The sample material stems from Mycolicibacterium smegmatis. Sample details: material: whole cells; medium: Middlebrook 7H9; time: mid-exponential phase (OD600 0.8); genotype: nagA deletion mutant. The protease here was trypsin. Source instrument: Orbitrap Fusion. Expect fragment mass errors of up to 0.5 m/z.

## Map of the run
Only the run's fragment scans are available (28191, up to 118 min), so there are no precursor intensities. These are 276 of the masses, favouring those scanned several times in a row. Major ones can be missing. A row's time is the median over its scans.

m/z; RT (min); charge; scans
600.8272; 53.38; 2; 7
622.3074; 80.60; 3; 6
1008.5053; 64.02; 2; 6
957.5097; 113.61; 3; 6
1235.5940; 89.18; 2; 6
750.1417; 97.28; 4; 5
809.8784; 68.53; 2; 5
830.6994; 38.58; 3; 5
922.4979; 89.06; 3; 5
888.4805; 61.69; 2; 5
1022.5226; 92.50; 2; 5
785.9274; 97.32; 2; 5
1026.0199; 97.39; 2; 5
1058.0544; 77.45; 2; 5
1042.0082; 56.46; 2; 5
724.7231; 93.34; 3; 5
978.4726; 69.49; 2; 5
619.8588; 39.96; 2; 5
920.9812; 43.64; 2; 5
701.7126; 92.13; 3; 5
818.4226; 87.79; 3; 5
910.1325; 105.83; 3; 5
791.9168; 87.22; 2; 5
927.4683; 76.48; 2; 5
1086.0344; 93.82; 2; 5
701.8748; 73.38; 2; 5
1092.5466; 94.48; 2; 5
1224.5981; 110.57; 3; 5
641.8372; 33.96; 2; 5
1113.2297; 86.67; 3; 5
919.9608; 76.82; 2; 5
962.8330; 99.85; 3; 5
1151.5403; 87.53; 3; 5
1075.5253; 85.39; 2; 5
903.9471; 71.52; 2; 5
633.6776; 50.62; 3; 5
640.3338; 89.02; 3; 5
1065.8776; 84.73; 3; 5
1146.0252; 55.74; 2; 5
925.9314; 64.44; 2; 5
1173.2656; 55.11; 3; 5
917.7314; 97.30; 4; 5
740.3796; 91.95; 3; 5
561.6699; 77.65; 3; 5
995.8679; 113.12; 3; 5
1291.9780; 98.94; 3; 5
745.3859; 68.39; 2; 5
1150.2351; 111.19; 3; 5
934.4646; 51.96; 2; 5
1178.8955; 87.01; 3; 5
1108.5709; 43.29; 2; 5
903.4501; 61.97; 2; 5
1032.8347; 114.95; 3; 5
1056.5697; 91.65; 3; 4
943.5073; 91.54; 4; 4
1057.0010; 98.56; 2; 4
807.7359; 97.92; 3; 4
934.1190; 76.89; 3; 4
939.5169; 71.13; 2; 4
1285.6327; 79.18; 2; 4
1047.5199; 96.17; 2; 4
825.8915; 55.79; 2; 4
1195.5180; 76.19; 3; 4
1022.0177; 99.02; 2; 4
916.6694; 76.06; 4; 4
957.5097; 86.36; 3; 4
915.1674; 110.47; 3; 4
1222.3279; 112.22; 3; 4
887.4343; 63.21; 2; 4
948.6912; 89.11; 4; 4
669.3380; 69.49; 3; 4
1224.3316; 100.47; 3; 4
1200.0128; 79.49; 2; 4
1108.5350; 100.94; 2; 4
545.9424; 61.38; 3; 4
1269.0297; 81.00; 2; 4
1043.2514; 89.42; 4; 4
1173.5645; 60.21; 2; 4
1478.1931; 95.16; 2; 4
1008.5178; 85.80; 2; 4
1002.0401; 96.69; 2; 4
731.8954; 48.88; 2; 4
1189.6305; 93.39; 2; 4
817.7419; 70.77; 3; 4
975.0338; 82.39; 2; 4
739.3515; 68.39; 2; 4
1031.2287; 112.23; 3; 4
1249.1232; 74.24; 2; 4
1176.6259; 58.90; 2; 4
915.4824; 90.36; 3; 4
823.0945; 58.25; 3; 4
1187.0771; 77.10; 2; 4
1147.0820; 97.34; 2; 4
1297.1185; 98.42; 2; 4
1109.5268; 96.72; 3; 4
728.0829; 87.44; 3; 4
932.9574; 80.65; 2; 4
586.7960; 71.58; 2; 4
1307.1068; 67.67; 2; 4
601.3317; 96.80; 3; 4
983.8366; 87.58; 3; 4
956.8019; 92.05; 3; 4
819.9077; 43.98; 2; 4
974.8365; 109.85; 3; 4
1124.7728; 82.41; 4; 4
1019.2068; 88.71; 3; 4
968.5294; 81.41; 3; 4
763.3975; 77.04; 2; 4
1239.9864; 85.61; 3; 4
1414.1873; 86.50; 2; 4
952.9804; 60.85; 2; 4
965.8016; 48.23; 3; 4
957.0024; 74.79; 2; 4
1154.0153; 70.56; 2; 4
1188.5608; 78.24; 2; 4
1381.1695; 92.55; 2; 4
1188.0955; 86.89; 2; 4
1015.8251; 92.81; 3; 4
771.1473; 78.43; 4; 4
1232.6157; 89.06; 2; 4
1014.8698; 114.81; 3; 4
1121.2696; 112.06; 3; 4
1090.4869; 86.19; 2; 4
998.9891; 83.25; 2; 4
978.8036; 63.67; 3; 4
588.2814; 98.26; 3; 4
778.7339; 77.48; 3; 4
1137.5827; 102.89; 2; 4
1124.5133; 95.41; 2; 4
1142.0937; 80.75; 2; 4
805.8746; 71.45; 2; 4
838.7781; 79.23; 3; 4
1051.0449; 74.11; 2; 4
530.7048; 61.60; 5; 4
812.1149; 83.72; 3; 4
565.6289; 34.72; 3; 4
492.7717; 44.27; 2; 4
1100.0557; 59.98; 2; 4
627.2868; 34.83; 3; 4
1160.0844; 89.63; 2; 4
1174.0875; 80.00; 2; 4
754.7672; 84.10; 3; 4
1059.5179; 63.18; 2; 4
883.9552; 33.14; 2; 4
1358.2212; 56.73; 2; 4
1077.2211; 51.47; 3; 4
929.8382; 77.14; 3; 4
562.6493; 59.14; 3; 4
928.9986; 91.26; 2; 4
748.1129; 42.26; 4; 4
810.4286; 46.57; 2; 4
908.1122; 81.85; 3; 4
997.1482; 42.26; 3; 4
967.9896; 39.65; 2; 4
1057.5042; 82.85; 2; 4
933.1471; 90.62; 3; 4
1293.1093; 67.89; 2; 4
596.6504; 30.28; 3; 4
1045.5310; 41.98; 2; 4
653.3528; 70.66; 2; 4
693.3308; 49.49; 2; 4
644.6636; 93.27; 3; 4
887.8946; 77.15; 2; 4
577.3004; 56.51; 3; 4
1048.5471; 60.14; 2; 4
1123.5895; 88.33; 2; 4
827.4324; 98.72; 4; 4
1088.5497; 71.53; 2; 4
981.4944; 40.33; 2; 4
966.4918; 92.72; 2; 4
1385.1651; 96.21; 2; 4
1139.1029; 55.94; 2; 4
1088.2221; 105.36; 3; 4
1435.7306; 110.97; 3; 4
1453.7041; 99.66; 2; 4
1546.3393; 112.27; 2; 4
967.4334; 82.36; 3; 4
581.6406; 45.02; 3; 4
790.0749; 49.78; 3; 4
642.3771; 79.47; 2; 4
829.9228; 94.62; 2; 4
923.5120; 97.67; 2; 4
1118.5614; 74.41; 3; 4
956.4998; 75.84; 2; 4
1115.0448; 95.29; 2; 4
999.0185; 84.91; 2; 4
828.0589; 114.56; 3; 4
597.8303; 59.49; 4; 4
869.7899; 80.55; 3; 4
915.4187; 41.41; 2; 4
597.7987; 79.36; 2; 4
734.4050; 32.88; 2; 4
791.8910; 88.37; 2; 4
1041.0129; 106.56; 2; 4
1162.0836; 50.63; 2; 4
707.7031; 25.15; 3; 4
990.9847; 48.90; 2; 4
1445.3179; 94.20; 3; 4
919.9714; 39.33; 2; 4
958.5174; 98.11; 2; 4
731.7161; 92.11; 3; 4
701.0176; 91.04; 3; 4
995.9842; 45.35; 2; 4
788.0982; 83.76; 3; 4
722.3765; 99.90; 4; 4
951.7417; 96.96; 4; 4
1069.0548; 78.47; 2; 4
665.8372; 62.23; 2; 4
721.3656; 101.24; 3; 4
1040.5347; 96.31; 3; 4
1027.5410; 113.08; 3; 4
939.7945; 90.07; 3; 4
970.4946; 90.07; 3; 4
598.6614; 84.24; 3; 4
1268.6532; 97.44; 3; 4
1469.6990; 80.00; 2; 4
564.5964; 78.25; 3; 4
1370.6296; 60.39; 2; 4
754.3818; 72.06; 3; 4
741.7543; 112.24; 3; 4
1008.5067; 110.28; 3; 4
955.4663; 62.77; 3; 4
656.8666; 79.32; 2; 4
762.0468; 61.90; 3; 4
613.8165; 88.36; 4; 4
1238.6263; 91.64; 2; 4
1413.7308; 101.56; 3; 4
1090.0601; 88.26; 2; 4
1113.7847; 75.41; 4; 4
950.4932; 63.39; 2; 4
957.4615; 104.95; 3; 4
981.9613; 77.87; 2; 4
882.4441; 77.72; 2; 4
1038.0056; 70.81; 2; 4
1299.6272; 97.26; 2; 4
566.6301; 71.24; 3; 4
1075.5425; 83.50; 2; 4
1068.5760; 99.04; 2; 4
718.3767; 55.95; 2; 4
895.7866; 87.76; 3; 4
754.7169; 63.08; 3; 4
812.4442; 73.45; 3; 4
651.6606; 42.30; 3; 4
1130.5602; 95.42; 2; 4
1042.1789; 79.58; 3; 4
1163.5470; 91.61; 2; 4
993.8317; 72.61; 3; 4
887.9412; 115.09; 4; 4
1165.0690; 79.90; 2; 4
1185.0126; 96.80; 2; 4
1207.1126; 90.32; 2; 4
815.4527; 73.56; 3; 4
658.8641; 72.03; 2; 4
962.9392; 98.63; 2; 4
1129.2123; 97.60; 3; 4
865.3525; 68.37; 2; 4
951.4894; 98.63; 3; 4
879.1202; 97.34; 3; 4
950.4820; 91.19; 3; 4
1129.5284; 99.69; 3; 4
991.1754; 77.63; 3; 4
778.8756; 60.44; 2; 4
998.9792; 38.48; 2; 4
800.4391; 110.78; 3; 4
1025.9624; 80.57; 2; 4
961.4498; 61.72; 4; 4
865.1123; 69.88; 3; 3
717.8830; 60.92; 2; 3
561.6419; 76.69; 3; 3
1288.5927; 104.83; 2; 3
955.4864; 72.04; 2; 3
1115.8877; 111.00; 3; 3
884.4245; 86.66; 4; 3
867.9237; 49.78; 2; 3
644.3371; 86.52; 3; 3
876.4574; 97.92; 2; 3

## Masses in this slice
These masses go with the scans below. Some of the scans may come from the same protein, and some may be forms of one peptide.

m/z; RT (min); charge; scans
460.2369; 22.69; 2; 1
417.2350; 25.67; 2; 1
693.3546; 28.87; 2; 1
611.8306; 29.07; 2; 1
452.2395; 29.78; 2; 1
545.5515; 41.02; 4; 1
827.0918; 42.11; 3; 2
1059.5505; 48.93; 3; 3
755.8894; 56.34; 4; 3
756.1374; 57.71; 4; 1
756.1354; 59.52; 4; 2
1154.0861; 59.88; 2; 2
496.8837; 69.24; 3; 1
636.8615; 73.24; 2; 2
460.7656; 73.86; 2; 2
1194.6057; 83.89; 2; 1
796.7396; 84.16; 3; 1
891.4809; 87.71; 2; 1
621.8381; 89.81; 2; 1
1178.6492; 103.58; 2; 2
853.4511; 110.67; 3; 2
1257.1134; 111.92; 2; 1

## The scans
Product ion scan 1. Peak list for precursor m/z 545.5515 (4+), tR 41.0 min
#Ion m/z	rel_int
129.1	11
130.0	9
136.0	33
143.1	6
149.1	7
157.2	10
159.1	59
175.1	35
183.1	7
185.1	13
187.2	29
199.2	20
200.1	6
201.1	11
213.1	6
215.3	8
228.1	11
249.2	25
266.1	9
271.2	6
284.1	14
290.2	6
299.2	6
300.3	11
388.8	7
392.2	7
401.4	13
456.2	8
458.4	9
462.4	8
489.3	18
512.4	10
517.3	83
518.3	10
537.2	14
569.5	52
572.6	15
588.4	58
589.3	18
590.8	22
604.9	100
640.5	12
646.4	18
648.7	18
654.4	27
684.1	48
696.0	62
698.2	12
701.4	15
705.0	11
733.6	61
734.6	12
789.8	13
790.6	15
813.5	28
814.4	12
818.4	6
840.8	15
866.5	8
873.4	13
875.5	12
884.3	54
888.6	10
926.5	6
Fragment matches:
175.1	y1 +R
648.7	y11^2+
684.1	y12^2+ +A
733.6	y13^2+ +V
789.8	y14^2+ +L
840.8	y15^2+ +T
884.3	y16^2+ +S
698.2	y19^3+ +VII
187.2	b2 +SV
300.3	b3 +I
813.5	b8
866.5	b9-H2O
159.1	a2
814.4	b8 isotope
Proposed peptide: SVIISTLVAAAHHEHANRPR (prob. 0.99)
Protein: Propionyl-CoA carboxylase (MSMEI_6399, I7FNF9)

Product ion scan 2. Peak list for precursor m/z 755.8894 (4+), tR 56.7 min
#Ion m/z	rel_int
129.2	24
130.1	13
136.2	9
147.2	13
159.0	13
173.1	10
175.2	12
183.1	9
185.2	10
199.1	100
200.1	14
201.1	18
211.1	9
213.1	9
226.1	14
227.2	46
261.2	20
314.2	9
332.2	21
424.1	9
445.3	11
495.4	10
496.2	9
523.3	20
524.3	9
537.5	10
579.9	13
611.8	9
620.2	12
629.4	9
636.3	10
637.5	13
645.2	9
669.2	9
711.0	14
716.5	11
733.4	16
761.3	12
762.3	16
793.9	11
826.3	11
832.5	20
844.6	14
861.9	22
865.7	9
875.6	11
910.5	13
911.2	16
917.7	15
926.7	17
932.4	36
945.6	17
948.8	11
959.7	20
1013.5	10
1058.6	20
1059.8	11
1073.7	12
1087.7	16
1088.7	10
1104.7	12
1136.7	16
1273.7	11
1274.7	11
Fragment matches:
147.2	y1 +K
261.2	y2 +N
332.2	y3 +A
445.3	y4 +L
716.5	y7 +AAE
844.6	y8 +K
1087.7	y11 +GAD
579.9	y12^2+ +A
1273.7	y13 +D
637.5	y13^2+
711.0	y14^2+ +M[+15.9949]
761.3	y15^2+ +T
861.9	y17^2+ +AE
1136.7	y22^2+
227.2	b2 +IL
1058.6	b10
129.2	y1-H2O
1013.5	y10-NH3
199.1	a2
865.7	b16-H2O^2+ or y25^3+
932.4	b17^2+ or y27^3+
959.7	b9 or y9
1059.8	b10 isotope
1088.7	y11 isotope
1274.7	y13 isotope
Proposed peptide: ILAEANHPLVIQAETM[+15.9949]DAGADKAAELANK (prob. 0.99)
Protein: Succinate--CoA ligase [ADP-forming] subunit beta (sucC, A0R3M4)

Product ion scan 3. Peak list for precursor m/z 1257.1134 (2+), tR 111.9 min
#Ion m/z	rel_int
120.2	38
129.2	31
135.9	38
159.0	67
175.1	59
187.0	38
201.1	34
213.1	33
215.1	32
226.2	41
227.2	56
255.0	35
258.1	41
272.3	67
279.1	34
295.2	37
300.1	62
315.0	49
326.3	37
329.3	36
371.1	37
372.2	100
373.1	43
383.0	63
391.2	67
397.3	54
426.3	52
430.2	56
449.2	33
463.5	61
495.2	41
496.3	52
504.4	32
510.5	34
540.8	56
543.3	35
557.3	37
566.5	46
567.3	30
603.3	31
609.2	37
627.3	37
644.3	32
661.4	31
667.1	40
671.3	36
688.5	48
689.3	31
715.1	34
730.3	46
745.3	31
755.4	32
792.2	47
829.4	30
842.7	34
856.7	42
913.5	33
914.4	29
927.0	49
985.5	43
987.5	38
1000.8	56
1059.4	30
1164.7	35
Fragment matches:
175.1	y1 +R
391.2	y3 +TD
504.4	y4 +L
688.5	y6 +LA
987.5	y9 +AEV
300.1	b2 +WI
272.3	a2
120.2	imm F
135.9	imm Y
Proposed peptide: WIDSYGGEEFAATVAEVLALTDR (prob. 0.90)
Protein: Aminopyrimidine aminohydrolase (MSMEG_3478, A0QXZ4)

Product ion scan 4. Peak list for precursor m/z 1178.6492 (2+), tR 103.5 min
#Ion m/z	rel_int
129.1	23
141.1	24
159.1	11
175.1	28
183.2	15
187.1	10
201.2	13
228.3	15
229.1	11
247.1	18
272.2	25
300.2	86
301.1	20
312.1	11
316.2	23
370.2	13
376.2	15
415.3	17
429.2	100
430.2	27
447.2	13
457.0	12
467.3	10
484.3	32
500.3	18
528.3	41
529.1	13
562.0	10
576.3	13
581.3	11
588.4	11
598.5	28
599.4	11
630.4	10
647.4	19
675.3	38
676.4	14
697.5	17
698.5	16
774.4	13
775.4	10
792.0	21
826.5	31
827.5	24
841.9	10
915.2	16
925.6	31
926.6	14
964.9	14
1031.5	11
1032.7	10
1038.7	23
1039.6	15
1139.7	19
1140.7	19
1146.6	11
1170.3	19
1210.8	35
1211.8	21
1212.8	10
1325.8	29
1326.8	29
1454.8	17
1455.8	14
Fragment matches:
175.1	y1 +R
484.3	y4 +PLV
598.5	y5 +N
697.5	y6 +V
826.5	y7 +E
925.6	y8 +V
1038.7	y9 +L
1139.7	y10 +T
1210.8	y11 +A
1325.8	y12 +D
1454.8	y13 +E
792.0	y14^2+ +K
915.2	y16^2+ +FV
300.2	b2 +LW
429.2	b3 +E
528.3	b4 +V
675.3	b5 +F
774.4	b6 +V
1031.5	b8 +KE
1146.6	b9 +D
467.3	y4-NH3
272.2	a2
500.3	a4
647.4	a5
159.1	imm W
430.2	b3 isotope
599.4	y5 isotope
676.4	b5 isotope
926.6	y8 isotope
1039.6	y9 isotope
1211.8	y11 isotope
1326.8	y12 isotope
1455.8	y13 isotope
Proposed peptide: LWEVFVKEDATLVEVNPLVR (prob. 0.99)
Protein: Succinate--CoA ligase [ADP-forming] subunit beta (sucC, A0R3M4)

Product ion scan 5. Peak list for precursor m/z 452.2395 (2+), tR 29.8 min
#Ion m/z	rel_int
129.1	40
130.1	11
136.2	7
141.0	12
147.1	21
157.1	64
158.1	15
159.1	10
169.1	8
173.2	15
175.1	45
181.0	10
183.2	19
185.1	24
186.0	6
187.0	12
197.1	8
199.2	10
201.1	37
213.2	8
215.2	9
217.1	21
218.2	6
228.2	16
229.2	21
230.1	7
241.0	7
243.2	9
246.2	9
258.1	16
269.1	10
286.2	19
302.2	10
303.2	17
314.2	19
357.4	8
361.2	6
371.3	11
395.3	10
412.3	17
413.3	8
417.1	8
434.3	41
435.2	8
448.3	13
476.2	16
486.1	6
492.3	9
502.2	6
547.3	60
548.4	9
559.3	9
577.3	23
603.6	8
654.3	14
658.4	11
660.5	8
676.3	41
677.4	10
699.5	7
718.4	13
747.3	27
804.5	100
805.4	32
Fragment matches:
175.1	y1 +R
303.2	y2 +Q
434.3	y3 +M
547.3	y4 +L
676.3	y5 +E
747.3	y6 +A
804.5	y7 +G
157.1	b2 +VG
228.2	b3 +A
357.4	b4 +E
658.4	y5-H2O
129.1	a2
435.2	y3 isotope
548.4	y4 isotope
677.4	y5 isotope
805.4	y7 isotope
Proposed peptide: VGAELMQR (prob. 0.99)
Protein: Aminopyrimidine aminohydrolase (MSMEG_3478, A0QXZ4)

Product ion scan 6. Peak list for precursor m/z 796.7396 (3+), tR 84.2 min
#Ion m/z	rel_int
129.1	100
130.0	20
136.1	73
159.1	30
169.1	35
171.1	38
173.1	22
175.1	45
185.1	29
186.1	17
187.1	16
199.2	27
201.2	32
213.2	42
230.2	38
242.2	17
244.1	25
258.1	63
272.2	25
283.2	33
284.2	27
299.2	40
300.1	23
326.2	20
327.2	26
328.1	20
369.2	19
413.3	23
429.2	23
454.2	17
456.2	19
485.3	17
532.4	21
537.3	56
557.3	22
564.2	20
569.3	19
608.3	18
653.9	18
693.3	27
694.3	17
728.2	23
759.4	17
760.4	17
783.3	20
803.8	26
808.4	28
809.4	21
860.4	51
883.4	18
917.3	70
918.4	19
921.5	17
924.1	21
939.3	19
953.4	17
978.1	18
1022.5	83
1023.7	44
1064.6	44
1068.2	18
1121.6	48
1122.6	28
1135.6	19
Fragment matches:
175.1	y1 +R
564.2	y5
693.3	y6 +E
808.4	y7 +D
921.5	y8 +L
1022.5	y9 +T
1121.6	y10 +V
653.9	y12^2+ +GK
803.8	y15^2+ +ALD
860.4	y16^2+ +L
199.2	b2 +TP
429.2	b4 +DD
557.3	b5 +Q
783.3	b7 +IL
1064.6	b10-H2O
171.1	a2
1122.6	y10 isotope
Proposed peptide: TPDDQILALDGKVTLDENAGFR (prob. 0.99)
Protein: Succinate--CoA ligase [ADP-forming] subunit beta (sucC, A0R3M4)

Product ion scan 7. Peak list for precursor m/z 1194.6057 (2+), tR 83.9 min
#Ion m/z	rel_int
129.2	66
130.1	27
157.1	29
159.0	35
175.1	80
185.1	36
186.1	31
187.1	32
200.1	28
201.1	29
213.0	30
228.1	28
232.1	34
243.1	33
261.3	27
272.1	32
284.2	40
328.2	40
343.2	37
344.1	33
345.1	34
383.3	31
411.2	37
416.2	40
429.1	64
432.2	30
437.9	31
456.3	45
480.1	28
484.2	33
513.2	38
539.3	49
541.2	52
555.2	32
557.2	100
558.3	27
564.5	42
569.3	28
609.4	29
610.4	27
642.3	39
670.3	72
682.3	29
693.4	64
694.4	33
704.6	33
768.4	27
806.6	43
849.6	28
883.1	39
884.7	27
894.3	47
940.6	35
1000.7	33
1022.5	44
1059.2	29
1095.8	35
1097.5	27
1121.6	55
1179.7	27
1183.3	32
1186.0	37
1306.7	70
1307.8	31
The same neutral mass as scan 6, in a different charge state and at about the same time. Recurring here: that scan's b4, b5, y1, y6, y9 and y10.
Fragment matches:
175.1	y1 +R
693.4	y6
1022.5	y9 +TLD
1121.6	y10 +V
1306.7	y12 +GK
1095.8	y20^2+
429.1	b4
557.2	b5 +Q
670.3	b6 +I
157.1	y1-H2O
411.2	b4-H2O
539.3	b5-H2O
558.3	b5 isotope
694.4	y6 isotope
1307.8	y12 isotope
Proposed peptide: TPDDQILALDGKVTLDENAGFR (prob. 0.90)
Protein: Succinate--CoA ligase [ADP-forming] subunit beta (sucC, A0R3M4)

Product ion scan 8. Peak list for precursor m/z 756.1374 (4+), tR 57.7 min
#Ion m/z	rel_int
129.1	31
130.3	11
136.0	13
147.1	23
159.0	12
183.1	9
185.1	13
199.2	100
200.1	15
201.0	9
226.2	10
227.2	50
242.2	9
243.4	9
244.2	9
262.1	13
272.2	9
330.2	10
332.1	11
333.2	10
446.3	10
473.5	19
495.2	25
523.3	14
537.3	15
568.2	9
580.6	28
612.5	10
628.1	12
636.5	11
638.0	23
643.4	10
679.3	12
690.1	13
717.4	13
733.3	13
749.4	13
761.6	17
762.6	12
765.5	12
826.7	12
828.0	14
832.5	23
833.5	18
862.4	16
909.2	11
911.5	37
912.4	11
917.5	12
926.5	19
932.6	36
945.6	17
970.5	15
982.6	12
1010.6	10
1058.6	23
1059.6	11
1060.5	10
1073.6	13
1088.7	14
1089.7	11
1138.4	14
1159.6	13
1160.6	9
Relative to scan 2, this peptide measures about 0.99 Da heavier. Recurring here: scan 2's b2, b10 and y1.
Fragment matches:
147.1	y1 +K
262.1	y2 +N[+0.9840]
333.2	y3 +A
446.3	y4 +L
717.4	y7 +AAE
1159.6	y12
580.6	y12^2+
638.0	y13^2+ +D
826.7	y16^2+ +ETM[+15.9949]
862.4	y17^2+ +A
982.6	y19^2+ +IQ
970.5	y28^3+
227.2	b2 +IL
749.4	b7
1058.6	b10 +PLV
129.1	y1-H2O
199.2	a2
1088.7	y21^2+ or y11
1059.6	b10 isotope
1160.6	y12 isotope
Proposed peptide: ILAEANHPLVIQAETM[+15.9949]DAGADKAAELAN[+0.9840]K (prob. 0.98)
Protein: Succinate--CoA ligase [ADP-forming] subunit beta (sucC, A0R3M4)

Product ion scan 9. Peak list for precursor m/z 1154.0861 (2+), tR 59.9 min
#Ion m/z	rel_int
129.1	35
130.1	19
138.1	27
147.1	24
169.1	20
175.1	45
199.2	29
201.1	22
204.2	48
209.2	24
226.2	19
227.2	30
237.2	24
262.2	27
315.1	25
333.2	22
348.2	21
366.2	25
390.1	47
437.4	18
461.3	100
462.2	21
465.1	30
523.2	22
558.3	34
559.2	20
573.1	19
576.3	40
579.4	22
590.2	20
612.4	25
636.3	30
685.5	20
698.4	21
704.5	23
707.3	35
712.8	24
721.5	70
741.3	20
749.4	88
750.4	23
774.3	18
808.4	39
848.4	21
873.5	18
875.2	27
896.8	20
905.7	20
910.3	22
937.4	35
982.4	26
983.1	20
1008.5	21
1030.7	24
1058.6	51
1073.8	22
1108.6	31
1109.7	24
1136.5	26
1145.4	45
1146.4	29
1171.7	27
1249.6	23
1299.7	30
Against scan 2, the neutral mass is about 713.37 Da lighter. The peaks in common include scan 2's b2, b10 and y1.
Fragment matches:
147.1	y1 +K
262.2	y2 +D
333.2	y3 +A
390.1	y4 +G
461.3	y5 +A
576.3	y6 +D
707.3	y7 +M
808.4	y8 +T
937.4	y9 +E
1008.5	y10 +A
1136.5	y11 +Q
1249.6	y12 +I
848.4	y16^2+
905.7	y17^2+ +N
227.2	b2 +IL
612.4	b6
749.4	b7 +H
1058.6	b10 +PLV
1171.7	b11 +I
1299.7	b12 +Q
129.1	y1-H2O
558.3	y6-H2O
209.2	b2-H2O
199.2	a2
721.5	a7
1030.7	a10
1145.4	parent-H2O^2+
462.2	y5 isotope
750.4	b7 isotope
Proposed peptide: ILAEANHPLVIQAETMDAGADK (prob. 0.99)
Protein: Succinate--CoA ligase [ADP-forming] subunit beta (sucC, A0R3M4)

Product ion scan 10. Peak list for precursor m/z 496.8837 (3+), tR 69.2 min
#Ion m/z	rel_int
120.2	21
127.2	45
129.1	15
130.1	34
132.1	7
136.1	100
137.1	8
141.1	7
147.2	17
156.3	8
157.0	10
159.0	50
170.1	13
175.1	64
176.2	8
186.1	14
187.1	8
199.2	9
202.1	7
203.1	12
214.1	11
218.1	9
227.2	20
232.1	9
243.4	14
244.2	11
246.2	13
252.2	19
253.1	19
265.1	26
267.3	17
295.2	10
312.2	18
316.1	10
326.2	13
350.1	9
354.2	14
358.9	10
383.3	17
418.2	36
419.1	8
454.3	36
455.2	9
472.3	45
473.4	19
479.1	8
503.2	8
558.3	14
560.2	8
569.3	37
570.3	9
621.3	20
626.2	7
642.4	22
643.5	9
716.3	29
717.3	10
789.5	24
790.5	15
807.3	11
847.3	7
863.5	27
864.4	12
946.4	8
Fragment matches:
175.1	y1 +R
312.2	y2 +H
383.3	y3 +A
454.3	y4 +A
569.3	y5 +D
716.3	y6 +F
358.9	y6^2+
863.5	y7 +F
479.1	b3 +YEW
626.2	b4 +M[+15.9949]
295.2	y2-NH3
265.1	a2
120.2	imm F
136.1	imm Y
159.0	imm W
455.2	y4 isotope
570.3	y5 isotope
717.3	y6 isotope
864.4	y7 isotope
Proposed peptide: YEWM[+15.9949]FFDAAHR (prob. 0.95)
Protein: Aminopyrimidine aminohydrolase (MSMEG_3478, A0QXZ4)

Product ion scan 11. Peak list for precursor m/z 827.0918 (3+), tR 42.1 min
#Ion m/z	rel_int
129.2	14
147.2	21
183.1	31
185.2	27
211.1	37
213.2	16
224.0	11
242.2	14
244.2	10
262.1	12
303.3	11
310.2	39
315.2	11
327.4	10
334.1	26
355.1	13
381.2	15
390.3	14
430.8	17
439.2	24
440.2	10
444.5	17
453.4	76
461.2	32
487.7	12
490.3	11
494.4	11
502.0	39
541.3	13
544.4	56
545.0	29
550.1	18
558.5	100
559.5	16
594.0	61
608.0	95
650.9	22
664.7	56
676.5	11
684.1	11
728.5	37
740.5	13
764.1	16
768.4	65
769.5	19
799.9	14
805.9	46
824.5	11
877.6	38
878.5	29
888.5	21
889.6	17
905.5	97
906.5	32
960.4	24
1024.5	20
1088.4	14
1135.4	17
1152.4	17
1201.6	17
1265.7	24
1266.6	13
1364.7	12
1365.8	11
Against scan 9, this peptide measures about 172.10 Da heavier. The peaks in common include that scan's y1, y2, y4 and y5.
Fragment matches:
147.2	y1 +K
262.1	y2 +D
390.3	y4 +GA
461.2	y5 +A
824.5	y8 +TM[+15.9949]D
1024.5	y10 +AE
1152.4	y11 +Q
1265.7	y12 +I
1364.7	y13 +V
768.4	b7
905.5	b8 +H
453.4	b8^2+
502.0	b9^2+ +P
558.5	b10^2+ +L
608.0	b11^2+ +V
664.7	b12^2+ +I
728.5	b13^2+ +Q
764.1	b14^2+ +A
244.2	y2-H2O
315.2	y3-H2O
888.5	b8-NH3
242.2	a2
129.2	a1 or y1-H2O
769.5	b7 isotope
906.5	b8 isotope
1266.6	y12 isotope
1365.8	y13 isotope
Proposed peptide: RILAEANHPLVIQAETM[+15.9949]DAGADK (prob. 0.99)
Protein: Succinate--CoA ligase [ADP-forming] subunit beta (sucC, A0R3M4)

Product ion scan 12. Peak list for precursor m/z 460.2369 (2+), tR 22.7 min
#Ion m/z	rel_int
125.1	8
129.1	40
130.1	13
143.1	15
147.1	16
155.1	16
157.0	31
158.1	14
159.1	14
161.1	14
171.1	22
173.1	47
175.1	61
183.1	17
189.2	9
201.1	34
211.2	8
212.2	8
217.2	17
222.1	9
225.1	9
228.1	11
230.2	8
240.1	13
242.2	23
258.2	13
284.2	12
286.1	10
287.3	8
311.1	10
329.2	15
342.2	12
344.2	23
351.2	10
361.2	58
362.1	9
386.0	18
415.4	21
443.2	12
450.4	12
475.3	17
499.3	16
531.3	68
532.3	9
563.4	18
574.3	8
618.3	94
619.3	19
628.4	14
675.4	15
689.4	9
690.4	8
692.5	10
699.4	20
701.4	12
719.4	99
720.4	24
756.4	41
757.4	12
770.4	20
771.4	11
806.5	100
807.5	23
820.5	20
Compared with scan 5, the neutral mass is about 15.99 Da heavier. The peaks in common include that scan's b2, b3 and y1. Shifted by that mass: that scan's y3 to 450.4, y4 to 563.4, y5 to 692.5, y7 to 820.5.
Fragment matches:
175.1	y1 +R
450.4	y3 +M[+15.9949]Q
563.4	y4 +L
692.5	y5 +E
820.5	y7 +GA
157.0	b2 +VG
228.1	b3 +A
129.1	a2
Proposed peptide: VGAELM[+15.9949]QR (prob. 0.90)
Protein: Aminopyrimidine aminohydrolase (MSMEG_3478, A0QXZ4)

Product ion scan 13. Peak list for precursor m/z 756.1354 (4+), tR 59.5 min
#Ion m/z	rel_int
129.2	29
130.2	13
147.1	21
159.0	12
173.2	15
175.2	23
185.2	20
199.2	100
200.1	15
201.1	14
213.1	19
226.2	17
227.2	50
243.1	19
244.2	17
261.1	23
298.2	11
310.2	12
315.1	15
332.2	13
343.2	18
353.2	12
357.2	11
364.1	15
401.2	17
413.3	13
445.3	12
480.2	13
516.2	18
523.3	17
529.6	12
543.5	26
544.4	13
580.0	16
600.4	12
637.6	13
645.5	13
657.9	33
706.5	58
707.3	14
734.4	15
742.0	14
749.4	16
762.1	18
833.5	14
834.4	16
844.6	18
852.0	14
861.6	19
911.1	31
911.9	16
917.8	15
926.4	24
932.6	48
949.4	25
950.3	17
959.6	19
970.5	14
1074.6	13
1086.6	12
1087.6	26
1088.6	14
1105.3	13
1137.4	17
The same precursor as scan 8, but 2 min later. A modification may sit on another residue here, which would move the fragments between the two sites. Recurring here: that scan's b2, b7, y1 and y28^3+.
Fragment matches:
147.1	y1 +K
261.1	y2 +N
332.2	y3 +A
445.3	y4 +L
645.5	y6 +AE
844.6	y8 +KA
1087.6	y11 +GAD
580.0	y12^2+ +A
861.6	y17^2+
1137.4	y22^2+
970.5	y28^3+
227.2	b2 +IL
298.2	b3 +A
749.4	b7
129.2	y1-H2O
243.1	y2-H2O
315.1	y3-NH3
199.2	a2
932.6	b17^2+ or y27^3+
Proposed peptide: ILAEANHPLVIQ[+0.9840]AETM[+15.9949]DAGADKAAELANK (prob. 0.80)
Protein: Succinate--CoA ligase [ADP-forming] subunit beta (sucC, A0R3M4), if the peptide is right

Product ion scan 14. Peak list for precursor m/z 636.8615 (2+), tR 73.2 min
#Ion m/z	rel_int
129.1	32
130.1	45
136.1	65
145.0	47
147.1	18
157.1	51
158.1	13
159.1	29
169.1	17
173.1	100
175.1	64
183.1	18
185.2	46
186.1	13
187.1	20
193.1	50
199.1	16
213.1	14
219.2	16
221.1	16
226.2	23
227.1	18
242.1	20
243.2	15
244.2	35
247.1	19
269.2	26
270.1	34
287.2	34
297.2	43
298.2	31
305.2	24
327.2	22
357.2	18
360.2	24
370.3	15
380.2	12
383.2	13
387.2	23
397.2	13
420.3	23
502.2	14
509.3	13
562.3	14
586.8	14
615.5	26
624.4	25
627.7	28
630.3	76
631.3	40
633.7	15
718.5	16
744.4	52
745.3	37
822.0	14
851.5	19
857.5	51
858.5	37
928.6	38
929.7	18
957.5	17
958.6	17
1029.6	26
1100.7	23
Fragment matches:
175.1	y1 +R
387.2	y3 +VL
502.2	y4 +D
615.5	y5 +L
744.4	y6 +E
857.5	y7 +I
928.6	y8 +A
1029.6	y9 +T
1100.7	y10 +A
173.1	b2 +TA
244.2	b3 +A
157.1	y1-H2O
270.1	y2-H2O
226.2	b3-H2O
327.2	b4-H2O
145.0	a2
957.5	a10
627.7	parent-H2O^2+
929.7	y8 isotope
Proposed peptide: TAATAIELDVLR (prob. 0.99)
Protein: Uncharacterized protein (MSMEI_2439, I7G066)

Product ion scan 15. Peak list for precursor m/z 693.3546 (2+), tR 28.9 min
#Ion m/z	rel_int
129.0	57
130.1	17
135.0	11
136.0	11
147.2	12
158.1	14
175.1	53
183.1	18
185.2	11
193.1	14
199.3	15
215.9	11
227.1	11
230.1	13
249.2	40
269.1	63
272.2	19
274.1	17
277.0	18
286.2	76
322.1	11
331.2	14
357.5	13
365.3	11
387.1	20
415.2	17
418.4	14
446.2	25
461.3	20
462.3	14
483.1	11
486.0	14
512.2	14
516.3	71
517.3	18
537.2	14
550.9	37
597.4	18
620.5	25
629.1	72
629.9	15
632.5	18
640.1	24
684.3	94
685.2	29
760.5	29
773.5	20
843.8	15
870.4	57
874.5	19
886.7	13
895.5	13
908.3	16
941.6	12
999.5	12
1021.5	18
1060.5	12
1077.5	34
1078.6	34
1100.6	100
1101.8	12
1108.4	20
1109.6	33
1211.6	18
Fragment matches:
175.1	y1 +R
274.1	y2 +V
516.3	y4 +EI
773.5	y7 +AAD
874.5	y8 +T
1100.6	y10 +PE
550.9	y10^2+
629.1	y11^2+ +R
286.2	b2 +ER
512.2	b4 +PE
870.4	b8
999.5	b9 +E
1211.6	b11 +IV
269.1	b2-NH3
365.3	b3-H2O
387.1	y3 or y7^2+
517.3	y4 isotope
1101.8	y10 isotope
Proposed peptide: ERPETAADEIVR (prob. 0.99)
Protein: Steroid C26-monooxygenase (cyp125, A0R4Y3)

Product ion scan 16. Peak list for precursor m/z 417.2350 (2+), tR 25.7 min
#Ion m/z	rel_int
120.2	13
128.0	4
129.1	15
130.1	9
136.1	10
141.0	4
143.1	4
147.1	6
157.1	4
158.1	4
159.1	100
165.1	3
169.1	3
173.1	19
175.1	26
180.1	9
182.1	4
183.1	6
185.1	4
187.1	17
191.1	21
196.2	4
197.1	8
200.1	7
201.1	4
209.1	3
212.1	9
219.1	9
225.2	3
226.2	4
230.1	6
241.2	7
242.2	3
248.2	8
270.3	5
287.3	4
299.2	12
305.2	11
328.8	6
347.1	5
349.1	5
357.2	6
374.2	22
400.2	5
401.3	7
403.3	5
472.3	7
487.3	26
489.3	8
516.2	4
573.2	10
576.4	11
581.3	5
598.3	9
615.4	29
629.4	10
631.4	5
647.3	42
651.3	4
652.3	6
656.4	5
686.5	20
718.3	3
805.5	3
Fragment matches:
175.1	y1 +R
374.2	y3 +AQ
487.3	y4 +I
615.4	y5 +Q
686.5	y6 +A
219.1	b2 +FA
347.1	b3 +Q
357.2	y3-NH3
191.1	a2
631.4	a6
Proposed peptide: FAQIAQR (prob. 0.99)
Protein: Uncharacterized protein (MSMEI_2439, I7G066)

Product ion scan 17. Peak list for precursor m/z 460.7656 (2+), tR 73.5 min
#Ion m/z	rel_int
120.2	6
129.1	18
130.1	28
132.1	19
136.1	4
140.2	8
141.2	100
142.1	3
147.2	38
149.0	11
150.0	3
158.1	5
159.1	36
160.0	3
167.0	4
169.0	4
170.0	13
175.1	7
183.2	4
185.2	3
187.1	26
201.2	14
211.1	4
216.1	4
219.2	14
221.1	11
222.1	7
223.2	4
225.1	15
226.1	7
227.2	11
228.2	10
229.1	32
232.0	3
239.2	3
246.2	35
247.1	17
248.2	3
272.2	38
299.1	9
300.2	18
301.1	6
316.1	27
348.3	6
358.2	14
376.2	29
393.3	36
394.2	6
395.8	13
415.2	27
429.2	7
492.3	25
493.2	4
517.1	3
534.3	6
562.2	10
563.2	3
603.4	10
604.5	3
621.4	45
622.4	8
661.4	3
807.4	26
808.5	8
Fragment matches:
147.2	y1 +K
246.2	y2 +V
393.3	y3 +F
492.3	y4 +V
621.4	y5 +E
807.4	y6 +W
300.2	b2 +LW
429.2	b3 +E
129.1	y1-H2O
130.1	y1-NH3
229.1	y2-NH3
376.2	y3-NH3
603.4	y5-H2O
272.2	a2
120.2	imm F
159.1	imm W
394.2	y3 isotope
493.2	y4 isotope
604.5	y5-H2O isotope
622.4	y5 isotope
808.5	y6 isotope
Proposed peptide: LWEVFVK (prob. 0.99)
Protein: Succinate--CoA ligase [ADP-forming] subunit beta (sucC, A0R3M4)

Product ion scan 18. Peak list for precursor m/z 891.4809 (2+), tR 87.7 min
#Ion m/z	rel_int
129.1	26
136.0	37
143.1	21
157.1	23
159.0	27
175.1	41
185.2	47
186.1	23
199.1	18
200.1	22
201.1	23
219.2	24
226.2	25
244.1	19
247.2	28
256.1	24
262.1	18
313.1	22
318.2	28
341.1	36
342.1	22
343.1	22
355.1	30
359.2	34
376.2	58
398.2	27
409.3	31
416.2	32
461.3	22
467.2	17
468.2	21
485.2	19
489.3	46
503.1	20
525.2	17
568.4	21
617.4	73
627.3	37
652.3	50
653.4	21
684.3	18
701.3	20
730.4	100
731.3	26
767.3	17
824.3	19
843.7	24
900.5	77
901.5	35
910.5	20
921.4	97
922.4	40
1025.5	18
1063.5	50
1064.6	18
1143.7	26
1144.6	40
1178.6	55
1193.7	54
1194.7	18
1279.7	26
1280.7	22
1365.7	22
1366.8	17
Fragment matches:
175.1	y1 +R
416.2	y4 +AGL
627.3	y6 +PN
910.5	y9 +ALV
1025.5	y10 +D
1193.7	y12 +PA
1365.7	y14 +GD
247.2	b2 +FV
318.2	b3 +A
157.1	y1-H2O
398.2	y4-H2O
219.2	a2
1194.7	y12 isotope
1366.8	y14 isotope
Proposed peptide: FVAVGDPADALVPNAGLR (prob. 0.90)
Protein: Uncharacterized protein (MSMEI_2439, I7G066)

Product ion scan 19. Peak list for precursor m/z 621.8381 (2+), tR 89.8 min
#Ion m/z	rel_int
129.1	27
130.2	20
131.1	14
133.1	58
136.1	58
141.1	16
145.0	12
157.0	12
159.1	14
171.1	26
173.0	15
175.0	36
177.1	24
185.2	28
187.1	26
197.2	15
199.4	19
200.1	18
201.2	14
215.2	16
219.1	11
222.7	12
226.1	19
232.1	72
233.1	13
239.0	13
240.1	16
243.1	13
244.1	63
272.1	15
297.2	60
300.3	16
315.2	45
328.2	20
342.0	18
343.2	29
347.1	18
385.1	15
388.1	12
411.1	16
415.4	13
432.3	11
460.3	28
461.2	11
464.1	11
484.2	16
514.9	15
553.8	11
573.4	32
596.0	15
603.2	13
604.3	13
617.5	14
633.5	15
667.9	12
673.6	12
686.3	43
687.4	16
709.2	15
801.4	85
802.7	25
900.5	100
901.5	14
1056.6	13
Fragment matches:
175.0	y1 +R
232.1	y2 +G
347.1	y3 +D
460.3	y4 +I
573.4	y5 +L
686.3	y6 +L
801.4	y7 +D
900.5	y8 +V
1056.6	y10 +GV
187.1	b2 +AD
244.1	b3 +G
343.2	b4 +V
226.1	b3-H2O
159.1	a2
315.2	a4
461.2	y4 isotope
687.4	y6 isotope
901.5	y8 isotope
Proposed peptide: ADGVVDLLIDGR (prob. 0.99)
Protein: Uncharacterized protein (MSMEI_2439, I7G066)

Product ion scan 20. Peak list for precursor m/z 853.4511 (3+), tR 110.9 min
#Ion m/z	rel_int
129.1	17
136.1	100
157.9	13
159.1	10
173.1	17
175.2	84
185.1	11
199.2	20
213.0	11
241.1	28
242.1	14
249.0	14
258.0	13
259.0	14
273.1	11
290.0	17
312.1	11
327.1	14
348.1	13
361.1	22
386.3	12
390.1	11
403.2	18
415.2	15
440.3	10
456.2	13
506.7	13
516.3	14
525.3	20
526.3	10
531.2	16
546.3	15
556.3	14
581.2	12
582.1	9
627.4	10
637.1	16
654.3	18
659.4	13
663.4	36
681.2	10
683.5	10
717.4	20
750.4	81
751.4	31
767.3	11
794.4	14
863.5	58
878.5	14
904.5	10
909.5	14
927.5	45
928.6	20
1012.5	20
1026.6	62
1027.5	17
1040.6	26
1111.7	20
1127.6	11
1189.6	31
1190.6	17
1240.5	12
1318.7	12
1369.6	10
Fragment matches:
175.2	y1 +R
290.0	y2 +D
403.2	y3 +L
516.3	y4 +L
663.4	y5 +F
750.4	y6 +S
863.5	y7 +I
1026.6	y8 +Y
1189.6	y9 +Y
1318.7	y10 +E
525.3	b5
654.3	b6 +E
927.5	b9 +ASD
1040.6	b10 +I
1111.7	b11 +A
556.3	b11^2+
1240.5	b12 +E
1369.6	b13 +E
273.1	y2-NH3
794.4	b8-H2O
136.1	imm Y
751.4	y6 isotope
928.6	b9 isotope
1027.5	y8 isotope
1190.6	y9 isotope
Proposed peptide: KLLVAEASDIAEEYYISFLLDR (prob. 0.99)
Protein: Succinate--CoA ligase [ADP-forming] subunit beta (sucC, A0R3M4)

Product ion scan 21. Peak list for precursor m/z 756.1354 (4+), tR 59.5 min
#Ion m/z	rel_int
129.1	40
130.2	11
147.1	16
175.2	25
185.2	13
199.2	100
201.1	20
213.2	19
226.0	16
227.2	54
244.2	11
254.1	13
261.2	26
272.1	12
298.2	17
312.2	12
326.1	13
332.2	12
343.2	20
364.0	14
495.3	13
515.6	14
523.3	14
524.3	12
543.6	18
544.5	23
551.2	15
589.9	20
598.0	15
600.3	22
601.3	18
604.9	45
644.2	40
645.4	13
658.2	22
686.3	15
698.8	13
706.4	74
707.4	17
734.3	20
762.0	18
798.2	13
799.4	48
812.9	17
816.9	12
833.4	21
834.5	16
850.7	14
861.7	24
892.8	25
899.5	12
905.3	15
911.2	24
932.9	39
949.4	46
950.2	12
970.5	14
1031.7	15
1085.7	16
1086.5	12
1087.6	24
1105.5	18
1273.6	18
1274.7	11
Same precursor as scan 8, but 2 min later. A modification may sit on another residue here, which would move the fragments between the two sites. The peaks in common include scan 8's b2, y1 and y28^3+.
Fragment matches:
147.1	y1 +K
261.2	y2 +N
332.2	y3 +A
1087.6	y11
544.5	y11^2+
1273.6	y13 +DA
551.2	y16^3+ +ETM[+15.9949]
861.7	y17^2+ +A
970.5	y28^3+
227.2	b2 +IL
298.2	b3 +A
129.1	y1-H2O
244.2	y2-NH3
199.2	a2
816.9	b24^3+ or y16-H2O^2+
932.9	b17^2+ or y27^3+
1031.7	y20^2+ or a10
1274.7	y13 isotope
Proposed peptide: ILAEAN[+0.9840]HPLVIQAETM[+15.9949]DAGADKAAELANK (prob. 0.65); else ILAEANHPLVIQ[+0.9840]AETM[+15.9949]DAGADKAAELANK (prob. 0.20)
The fragments leave the site open.
Protein: Succinate--CoA ligase [ADP-forming] subunit beta (sucC, A0R3M4)

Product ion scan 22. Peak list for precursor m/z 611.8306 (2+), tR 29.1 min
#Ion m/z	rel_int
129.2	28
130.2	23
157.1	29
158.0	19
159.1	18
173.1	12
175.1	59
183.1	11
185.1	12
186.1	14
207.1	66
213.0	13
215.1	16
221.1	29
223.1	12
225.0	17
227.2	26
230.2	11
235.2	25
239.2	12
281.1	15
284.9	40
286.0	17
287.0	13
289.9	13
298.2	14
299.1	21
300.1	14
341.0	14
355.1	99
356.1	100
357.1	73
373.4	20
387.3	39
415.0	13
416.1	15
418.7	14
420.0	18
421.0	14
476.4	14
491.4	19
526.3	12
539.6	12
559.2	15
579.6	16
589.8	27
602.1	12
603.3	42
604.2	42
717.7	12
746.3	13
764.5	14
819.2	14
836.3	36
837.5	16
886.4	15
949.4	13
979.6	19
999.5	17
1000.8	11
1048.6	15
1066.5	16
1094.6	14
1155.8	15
Fragment matches:
175.1	y1 +R
387.3	y3 +LV
559.2	y5 +GD
979.6	y9
1066.5	y10 +S
836.3	b8
949.4	b9 +L
1048.6	b10 +V
157.1	y1-H2O
227.2	b2-NH3
129.2	a1
603.3	parent-H2O^2+
837.5	b8 isotope
Proposed peptide: RSTVYGGDLVR (prob. 0.99)
Protein: Uncharacterized protein (MSMEI_2439, I7G066)

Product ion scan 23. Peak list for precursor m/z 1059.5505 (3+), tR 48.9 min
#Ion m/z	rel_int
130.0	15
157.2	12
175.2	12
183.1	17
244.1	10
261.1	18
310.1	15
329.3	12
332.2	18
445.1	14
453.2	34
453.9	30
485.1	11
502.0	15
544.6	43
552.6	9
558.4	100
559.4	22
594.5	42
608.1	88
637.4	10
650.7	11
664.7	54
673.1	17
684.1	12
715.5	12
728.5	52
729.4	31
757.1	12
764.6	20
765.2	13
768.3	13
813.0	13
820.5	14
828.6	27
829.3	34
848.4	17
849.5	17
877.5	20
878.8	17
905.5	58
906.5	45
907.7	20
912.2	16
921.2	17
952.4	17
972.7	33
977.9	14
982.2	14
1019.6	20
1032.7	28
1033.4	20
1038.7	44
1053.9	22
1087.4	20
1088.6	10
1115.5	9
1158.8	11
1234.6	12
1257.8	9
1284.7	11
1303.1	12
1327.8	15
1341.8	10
Compared with scan 2, the neutral mass is about 156.10 Da heavier. Shared peaks include that scan's y2, y3, y4 and y11.
Fragment matches:
261.1	y2 +NK
332.2	y3 +A
445.1	y4 +L
1087.4	y11
544.6	y11^2+
982.2	y19^2+
768.3	b7
905.5	b8 +H
453.2	b8^2+
1115.5	b10 +PL
558.4	b10^2+
608.1	b11^2+ +V
1327.8	b12 +I
664.7	b12^2+
728.5	b13^2+ +Q
828.6	b15^2+ +AE
878.8	b16^2+ +T
952.4	b17^2+ +M[+15.9949]
130.0	y1-NH3
244.1	y2-NH3
502.0	b9^2+ or y15-H2O^3+
637.4	y13^2+ or b6-NH3
972.7	b28^3+ or y19-H2O^2+
1088.6	y11 isotope
Proposed peptide: RILAEANHPLVIQAETM[+15.9949]DAGADKAAELANK (prob. 0.99)
Protein: Succinate--CoA ligase [ADP-forming] subunit beta (sucC, A0R3M4)

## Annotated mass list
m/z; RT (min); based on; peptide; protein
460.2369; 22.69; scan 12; VGAELM[+15.9949]QR; Aminopyrimidine aminohydrolase (A0QXZ4)
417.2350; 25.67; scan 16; FAQIAQR; Uncharacterized protein (I7G066)
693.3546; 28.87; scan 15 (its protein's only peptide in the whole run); ERPETAADEIVR; cyp125 (rests on one peptide)
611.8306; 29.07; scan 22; RSTVYGGDLVR; Uncharacterized protein (I7G066)
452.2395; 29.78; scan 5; VGAELMQR; Aminopyrimidine aminohydrolase (A0QXZ4)
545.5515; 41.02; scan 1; SVIISTLVAAAHHEHANRPR; Propionyl-CoA carboxylase (I7FNF9)
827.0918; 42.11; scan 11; RILAEANHPLVIQAETM[+15.9949]DAGADK; sucC
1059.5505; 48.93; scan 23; RILAEANHPLVIQAETM[+15.9949]DAGADKAAELANK; sucC
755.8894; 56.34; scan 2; ILAEANHPLVIQAETM[+15.9949]DAGADKAAELANK; sucC
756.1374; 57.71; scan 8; ILAEANHPLVIQAETM[+15.9949]DAGADKAAELAN[+0.9840]K; sucC
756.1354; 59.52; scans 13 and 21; ILAEANHPLVIQ[+0.9840]AETM[+15.9949]DAGADKAAELANK (uncertain); sucC, if the peptide is right
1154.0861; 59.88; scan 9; ILAEANHPLVIQAETMDAGADK; sucC
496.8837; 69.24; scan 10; YEWM[+15.9949]FFDAAHR; Aminopyrimidine aminohydrolase (A0QXZ4)
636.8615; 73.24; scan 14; TAATAIELDVLR; Uncharacterized protein (I7G066)
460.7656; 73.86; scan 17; LWEVFVK; sucC
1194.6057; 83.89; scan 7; TPDDQILALDGKVTLDENAGFR; sucC
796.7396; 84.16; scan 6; TPDDQILALDGKVTLDENAGFR; sucC
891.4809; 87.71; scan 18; FVAVGDPADALVPNAGLR; Uncharacterized protein (I7G066)
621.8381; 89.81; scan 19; ADGVVDLLIDGR; Uncharacterized protein (I7G066)
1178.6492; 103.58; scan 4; LWEVFVKEDATLVEVNPLVR; sucC
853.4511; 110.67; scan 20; KLLVAEASDIAEEYYISFLLDR; sucC
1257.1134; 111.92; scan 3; WIDSYGGEEFAATVAEVLALTDR; Aminopyrimidine aminohydrolase (A0QXZ4)

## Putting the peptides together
- Scans 2, 4, 6, 7, 8, 9, 11, 17, 20, 21 and 23: 8 peptides of Succinate--CoA ligase [ADP-forming] subunit beta (sucC, A0R3M4). These scans cover residues 87-108, 176-217 and 358-387 of its 387 residues. Scan 13 may belong here too.
- Scans 3, 5, 10 and 12: 3 peptides of Aminopyrimidine aminohydrolase (MSMEG_3478, A0QXZ4). These scans cover residues 165-172, 182-204 and 227-237 of its 243 residues.
- Scans 14, 16, 18, 19 and 22: 5 peptides of Uncharacterized protein (MSMEI_2439, I7G066). These scans cover residues 65-76, 88-99, 103-113, 304-321 and 383-389 of its 407 residues.